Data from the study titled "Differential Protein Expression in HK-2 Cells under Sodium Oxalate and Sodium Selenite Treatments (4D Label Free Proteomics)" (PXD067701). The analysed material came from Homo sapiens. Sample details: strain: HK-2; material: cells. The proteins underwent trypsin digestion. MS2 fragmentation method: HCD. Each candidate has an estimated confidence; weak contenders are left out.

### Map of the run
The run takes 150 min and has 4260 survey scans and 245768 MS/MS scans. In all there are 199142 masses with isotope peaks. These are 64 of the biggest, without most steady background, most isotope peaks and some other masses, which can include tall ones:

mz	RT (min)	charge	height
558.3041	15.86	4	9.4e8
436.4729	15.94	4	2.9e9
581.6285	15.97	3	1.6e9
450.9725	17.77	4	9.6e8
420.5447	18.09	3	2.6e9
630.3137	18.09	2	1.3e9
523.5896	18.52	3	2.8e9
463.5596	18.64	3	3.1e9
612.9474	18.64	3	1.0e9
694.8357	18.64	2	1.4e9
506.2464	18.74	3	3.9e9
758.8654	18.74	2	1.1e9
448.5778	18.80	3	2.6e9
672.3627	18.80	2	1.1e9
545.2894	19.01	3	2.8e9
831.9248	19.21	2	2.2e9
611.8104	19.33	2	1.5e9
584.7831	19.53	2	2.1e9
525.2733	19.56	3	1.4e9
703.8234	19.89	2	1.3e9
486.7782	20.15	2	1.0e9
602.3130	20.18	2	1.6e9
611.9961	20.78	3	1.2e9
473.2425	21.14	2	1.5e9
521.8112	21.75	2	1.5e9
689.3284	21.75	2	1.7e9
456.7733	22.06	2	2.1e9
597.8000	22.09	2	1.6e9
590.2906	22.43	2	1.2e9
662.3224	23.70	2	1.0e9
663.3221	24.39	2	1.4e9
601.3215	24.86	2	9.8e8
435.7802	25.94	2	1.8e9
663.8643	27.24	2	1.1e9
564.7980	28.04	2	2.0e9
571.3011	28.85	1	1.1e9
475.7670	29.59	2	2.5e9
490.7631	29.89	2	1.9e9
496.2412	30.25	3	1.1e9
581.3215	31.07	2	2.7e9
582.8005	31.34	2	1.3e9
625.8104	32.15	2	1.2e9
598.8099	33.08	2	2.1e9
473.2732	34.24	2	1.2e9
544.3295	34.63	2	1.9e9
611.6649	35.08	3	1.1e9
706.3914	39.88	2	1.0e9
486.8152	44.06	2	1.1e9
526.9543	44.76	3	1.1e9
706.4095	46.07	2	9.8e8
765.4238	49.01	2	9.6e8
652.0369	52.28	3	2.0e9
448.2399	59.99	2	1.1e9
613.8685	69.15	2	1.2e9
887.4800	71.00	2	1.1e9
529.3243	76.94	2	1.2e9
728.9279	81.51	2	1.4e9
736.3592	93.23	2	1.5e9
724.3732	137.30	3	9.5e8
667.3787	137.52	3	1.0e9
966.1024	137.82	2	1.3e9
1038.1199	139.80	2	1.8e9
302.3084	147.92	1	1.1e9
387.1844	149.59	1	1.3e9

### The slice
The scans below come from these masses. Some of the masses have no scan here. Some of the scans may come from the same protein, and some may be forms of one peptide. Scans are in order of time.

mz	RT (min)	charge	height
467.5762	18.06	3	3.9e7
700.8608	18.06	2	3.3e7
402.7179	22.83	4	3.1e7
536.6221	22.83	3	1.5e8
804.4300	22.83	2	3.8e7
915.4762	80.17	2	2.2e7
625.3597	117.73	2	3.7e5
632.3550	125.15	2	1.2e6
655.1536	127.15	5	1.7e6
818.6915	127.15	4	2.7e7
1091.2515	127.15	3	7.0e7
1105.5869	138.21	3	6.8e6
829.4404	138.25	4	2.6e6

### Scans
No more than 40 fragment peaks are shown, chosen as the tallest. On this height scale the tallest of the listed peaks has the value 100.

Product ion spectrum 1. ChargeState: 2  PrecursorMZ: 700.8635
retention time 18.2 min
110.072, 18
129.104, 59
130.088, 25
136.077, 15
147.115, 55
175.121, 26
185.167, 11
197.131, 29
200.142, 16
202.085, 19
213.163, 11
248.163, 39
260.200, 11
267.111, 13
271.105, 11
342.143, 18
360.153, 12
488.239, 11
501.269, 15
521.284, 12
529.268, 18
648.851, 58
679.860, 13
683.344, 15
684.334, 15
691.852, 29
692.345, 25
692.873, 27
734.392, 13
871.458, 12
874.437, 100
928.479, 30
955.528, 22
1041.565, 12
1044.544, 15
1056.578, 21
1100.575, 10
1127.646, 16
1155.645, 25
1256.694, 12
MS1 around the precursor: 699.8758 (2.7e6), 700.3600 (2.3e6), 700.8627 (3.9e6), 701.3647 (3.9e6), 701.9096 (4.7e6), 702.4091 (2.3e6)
Peak labels: 147.115: y1 +K | 260.200: y2 +I | 521.284: y4 +C[Carbamidomethyl]T | 734.392: y6 +VN | 871.458: y7 +H | 928.479: y8 +G | 1041.565: y9 +L | 202.085: b2 +SN | 360.153: b4 +SA | 129.104: y1-H2O | 130.088: y1-NH3 | 271.105: b3-H2O | 342.143: b4-H2O | 691.852: p-H2O^2+ | 692.345: p-NH3^2+ | 110.072: imm. H
Best candidate: SNSALGHVNC[Carbamidomethyl]TIK [99%]

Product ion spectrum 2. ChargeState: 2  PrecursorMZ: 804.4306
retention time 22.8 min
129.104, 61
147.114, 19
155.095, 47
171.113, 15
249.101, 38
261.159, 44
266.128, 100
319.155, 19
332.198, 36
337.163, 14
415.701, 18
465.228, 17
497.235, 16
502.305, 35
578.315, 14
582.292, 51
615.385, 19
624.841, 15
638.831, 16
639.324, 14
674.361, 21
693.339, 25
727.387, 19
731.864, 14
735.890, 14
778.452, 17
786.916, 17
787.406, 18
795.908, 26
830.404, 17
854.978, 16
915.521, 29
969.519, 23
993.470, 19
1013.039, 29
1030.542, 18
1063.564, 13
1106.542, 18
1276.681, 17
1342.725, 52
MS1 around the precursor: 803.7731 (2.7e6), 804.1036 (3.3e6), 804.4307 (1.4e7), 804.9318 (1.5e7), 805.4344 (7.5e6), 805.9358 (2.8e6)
Peak labels: 147.114: y1 +K | 261.159: y2 +N | 332.198: y3 +A | 502.305: y5 +GL | 615.385: y6 +L | 778.452: y7 +Y | 915.521: y8 +H | 1030.542: y9 +D | 1342.725: y12 +AQI | 735.890: y13^2+ +Q | 266.128: b2 +HQ | 337.163: b3 +A | 465.228: b4 +Q | 578.315: b5 +I | 693.339: b6 +D | 830.404: b7 +H | 415.701: b7^2+ | 993.470: b8 +Y | 497.235: b8^2+ | 1106.542: b9 +L | 582.292: b10^2+ +G | 1276.681: b11 +L | 638.831: b11^2+ | 674.361: b12^2+ +A | 129.104: y1-H2O | 727.387: y13-NH3^2+ | 249.101: b2-NH3 | 319.155: b3-H2O | 795.908: p-NH3^2+ | 171.113: internal LG
Best candidate: HQAQIDHYLGLANK [99%]

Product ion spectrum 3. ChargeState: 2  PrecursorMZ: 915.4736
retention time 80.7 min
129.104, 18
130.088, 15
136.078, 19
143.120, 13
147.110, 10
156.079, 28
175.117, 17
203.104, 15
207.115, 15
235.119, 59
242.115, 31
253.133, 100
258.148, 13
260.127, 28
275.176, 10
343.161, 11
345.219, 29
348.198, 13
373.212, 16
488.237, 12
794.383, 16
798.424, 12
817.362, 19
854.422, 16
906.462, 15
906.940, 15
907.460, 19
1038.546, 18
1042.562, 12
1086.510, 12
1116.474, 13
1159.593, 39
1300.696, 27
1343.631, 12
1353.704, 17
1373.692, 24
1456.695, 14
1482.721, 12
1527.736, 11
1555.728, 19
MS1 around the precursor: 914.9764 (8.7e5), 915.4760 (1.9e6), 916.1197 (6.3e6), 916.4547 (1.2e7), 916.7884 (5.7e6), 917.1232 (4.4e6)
Peak labels: 147.110: y1 +K | 275.176: y2 +Q | 854.422: y7 | 1038.546: y9 +AI | 1353.704: y12 +SEV | 1482.721: y13 +E | 798.424: y14^2+ +L | 348.198: b3 +AYL | 1343.631: b12 | 1456.695: b13 +L | 1555.728: b14 +V | 129.104: y1-H2O | 130.088: y1-NH3 | 258.148: y2-NH3 | 207.115: a2 | 906.462: p-H2O^2+ | 906.940: p-NH3^2+ | 136.078: imm. Y
Best candidate: AYLESEVAISEELVQK with a sodium ion in place of a proton (+21.982 Da) (unlocalised) [90%]

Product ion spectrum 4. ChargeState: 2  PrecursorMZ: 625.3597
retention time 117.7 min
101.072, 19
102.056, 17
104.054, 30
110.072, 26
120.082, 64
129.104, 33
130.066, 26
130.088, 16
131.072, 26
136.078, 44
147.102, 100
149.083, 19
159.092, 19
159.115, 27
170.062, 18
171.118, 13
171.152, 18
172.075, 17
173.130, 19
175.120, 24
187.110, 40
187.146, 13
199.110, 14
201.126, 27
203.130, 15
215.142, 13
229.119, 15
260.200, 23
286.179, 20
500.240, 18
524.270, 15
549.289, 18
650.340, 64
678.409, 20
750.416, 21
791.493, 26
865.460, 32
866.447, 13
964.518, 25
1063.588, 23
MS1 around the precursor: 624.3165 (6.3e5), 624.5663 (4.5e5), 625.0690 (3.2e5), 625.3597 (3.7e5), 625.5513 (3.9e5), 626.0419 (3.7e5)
Peak labels: 175.120: y1 +R | 524.270: y3 +YW | 750.416: y5 +LL | 865.460: y6 +D | 964.518: y7 +V | 1063.588: y8 +V | 187.110: b2 +SV | 286.179: b3 +V | 159.115: a2 | 136.078: imm. Y | 159.092: imm. W
Best candidate: SVVVDLLYWR [99%]

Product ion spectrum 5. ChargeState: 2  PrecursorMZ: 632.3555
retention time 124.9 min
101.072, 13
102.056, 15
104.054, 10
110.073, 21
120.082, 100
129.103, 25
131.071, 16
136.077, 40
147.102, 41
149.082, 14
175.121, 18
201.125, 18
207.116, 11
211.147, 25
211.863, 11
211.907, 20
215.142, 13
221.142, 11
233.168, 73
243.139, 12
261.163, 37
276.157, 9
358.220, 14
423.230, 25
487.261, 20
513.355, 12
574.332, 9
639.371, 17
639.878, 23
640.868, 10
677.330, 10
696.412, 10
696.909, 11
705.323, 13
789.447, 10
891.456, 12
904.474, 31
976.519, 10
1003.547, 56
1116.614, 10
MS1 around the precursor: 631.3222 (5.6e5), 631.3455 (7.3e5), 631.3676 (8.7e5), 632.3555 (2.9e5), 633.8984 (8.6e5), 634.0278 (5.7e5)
Peak labels: 789.447: y7 | 904.474: y8 +D | 1003.547: y9 +V | 261.163: b2 +FL | 129.103: y1-H2O | 233.168: a2 | 120.082: imm. F
Best candidate: FLVDDLVDSLK [85%]

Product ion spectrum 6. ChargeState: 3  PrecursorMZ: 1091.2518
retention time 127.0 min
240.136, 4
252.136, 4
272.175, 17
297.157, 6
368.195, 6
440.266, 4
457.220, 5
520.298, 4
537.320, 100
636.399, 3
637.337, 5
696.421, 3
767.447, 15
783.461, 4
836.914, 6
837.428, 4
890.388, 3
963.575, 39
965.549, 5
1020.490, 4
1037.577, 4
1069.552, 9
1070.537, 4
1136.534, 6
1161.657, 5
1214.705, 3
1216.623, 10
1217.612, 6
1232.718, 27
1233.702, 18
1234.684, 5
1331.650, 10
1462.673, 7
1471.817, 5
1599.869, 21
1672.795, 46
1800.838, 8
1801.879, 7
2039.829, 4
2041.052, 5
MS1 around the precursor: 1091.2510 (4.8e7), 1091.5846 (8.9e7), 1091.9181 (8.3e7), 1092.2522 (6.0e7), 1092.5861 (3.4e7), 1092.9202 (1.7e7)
Peak labels: 272.175: y2 +PR | 440.266: y4 +PA | 537.320: y5 +P | 636.399: y6 +V | 783.461: y7 +F | 1069.552: y10 +GND | 1216.623: y11 +F | 1331.650: y12 +D | 1462.673: y13 +M | 1672.795: y15 +PL | 836.914: y15^2+ | 1800.838: y17 +GA | 1020.490: y20^2+ +PAA | 696.421: b8 | 767.447: b9 +A | 963.575: b11 +PV | 1161.657: b13 +PT | 1232.718: b14 +A | 1471.817: b17 +PAA | 1599.869: b19 +GA | 520.298: y5-NH3 | 1214.705: b14-H2O | 240.136: internal PAA | 297.157: internal PAAG | 368.195: internal PAAGA
Best candidate: KPAAGLSAAPVPTAPAAGAPLMDFGNDFVPPAPR [90%]

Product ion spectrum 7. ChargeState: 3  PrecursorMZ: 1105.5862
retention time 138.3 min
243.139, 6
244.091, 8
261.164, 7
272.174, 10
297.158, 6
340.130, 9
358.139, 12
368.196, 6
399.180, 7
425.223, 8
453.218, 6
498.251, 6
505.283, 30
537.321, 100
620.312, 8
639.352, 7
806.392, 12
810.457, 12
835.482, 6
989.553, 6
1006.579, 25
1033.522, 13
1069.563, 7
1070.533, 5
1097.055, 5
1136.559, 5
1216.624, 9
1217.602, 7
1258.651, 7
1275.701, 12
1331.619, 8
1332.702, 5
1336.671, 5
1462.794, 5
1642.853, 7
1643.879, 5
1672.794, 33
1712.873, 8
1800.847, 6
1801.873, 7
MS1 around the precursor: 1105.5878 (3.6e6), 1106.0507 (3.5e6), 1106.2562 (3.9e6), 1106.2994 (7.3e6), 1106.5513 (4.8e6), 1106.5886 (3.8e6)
Peak labels: 272.174: y2 +PR | 537.321: y5 +PPA | 1069.563: y10 | 1216.624: y11 +F | 1331.619: y12 +D | 1672.794: y15 +PLM | 1800.847: y17 +GA | 810.457: b9 | 1006.579: b11 +PV | 1275.701: b14 +PTA | 498.251: y9-NH3^2+ | 989.553: b11-NH3 | 297.158: internal PAAG | 368.196: internal PAAGA
Best candidate: K[Carbamyl]PAAGLSAAPVPTAPAAGAPLMDFGNDFVPPAPR [30%]

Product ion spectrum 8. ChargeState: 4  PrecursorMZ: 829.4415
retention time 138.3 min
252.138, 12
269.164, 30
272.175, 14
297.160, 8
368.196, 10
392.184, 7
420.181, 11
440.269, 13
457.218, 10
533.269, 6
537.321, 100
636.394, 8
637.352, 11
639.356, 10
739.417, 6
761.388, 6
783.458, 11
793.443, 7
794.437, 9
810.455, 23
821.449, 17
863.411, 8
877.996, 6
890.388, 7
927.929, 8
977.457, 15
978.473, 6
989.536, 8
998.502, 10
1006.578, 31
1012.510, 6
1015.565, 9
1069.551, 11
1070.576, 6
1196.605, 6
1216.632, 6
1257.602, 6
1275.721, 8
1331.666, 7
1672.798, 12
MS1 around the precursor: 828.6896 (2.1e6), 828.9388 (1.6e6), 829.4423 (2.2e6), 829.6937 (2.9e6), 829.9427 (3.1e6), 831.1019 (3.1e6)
Peak labels: 272.175: y2 +PR | 440.269: y4 +PA | 537.321: y5 +P | 636.394: y6 +V | 783.458: y7 +F | 1069.551: y10 +GND | 1216.632: y11 +F | 269.164: b2 +K[Carbamyl]P | 739.417: b8 | 810.455: b9 +A | 1006.578: b11 +PV | 1275.721: b14 +PTA | 252.138: b2-NH3 | 1331.666: b28-NH3^2+ | 297.160: internal PAAG | 368.196: internal PAAGA | 457.218: internal PLMD
Best candidate: K[Carbamyl]PAAGLSAAPVPTAPAAGAPLMDFGNDFVPPAPR [20%]; or [Carbamyl]-KPAAGLSAAPVPTAPAAGAPLMDFGNDFVPPAPR [10%]
The fragments leave the site open.

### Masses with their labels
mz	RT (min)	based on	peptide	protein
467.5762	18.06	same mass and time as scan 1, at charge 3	SNSALGHVNC[Carbamidomethyl]TIK	RTN4
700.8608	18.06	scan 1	SNSALGHVNC[Carbamidomethyl]TIK	RTN4
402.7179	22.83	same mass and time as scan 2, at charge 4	HQAQIDHYLGLANK	RTN4
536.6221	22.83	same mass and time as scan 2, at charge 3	HQAQIDHYLGLANK	RTN4
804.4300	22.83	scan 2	HQAQIDHYLGLANK	RTN4
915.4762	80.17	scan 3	AYLESEVAISEELVQK and a sodium ion in place of a proton (+21.982 Da), position not fixed by the fragments	RTN4
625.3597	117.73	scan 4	SVVVDLLYWR	a variant or close relative of RTN4
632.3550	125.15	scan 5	FLVDDLVDSLK	RTN4
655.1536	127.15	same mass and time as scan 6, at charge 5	KPAAGLSAAPVPTAPAAGAPLMDFGNDFVPPAPR	RTN4
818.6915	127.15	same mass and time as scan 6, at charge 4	KPAAGLSAAPVPTAPAAGAPLMDFGNDFVPPAPR	RTN4
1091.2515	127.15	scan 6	KPAAGLSAAPVPTAPAAGAPLMDFGNDFVPPAPR	RTN4
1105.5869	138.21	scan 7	K[Carbamyl]PAAGLSAAPVPTAPAAGAPLMDFGNDFVPPAPR (only a guess)	RTN4, if the peptide is right
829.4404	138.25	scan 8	K[Carbamyl]PAAGLSAAPVPTAPAAGAPLMDFGNDFVPPAPR (only a guess)	RTN4, if the peptide is right

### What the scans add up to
- Scans 1, 2, 3, 4, 5 and 6: 6 peptides of Reticulon-4 (RTN4, Q9NQC3) or of its close relatives. Scans 7 and 8 may belong here too.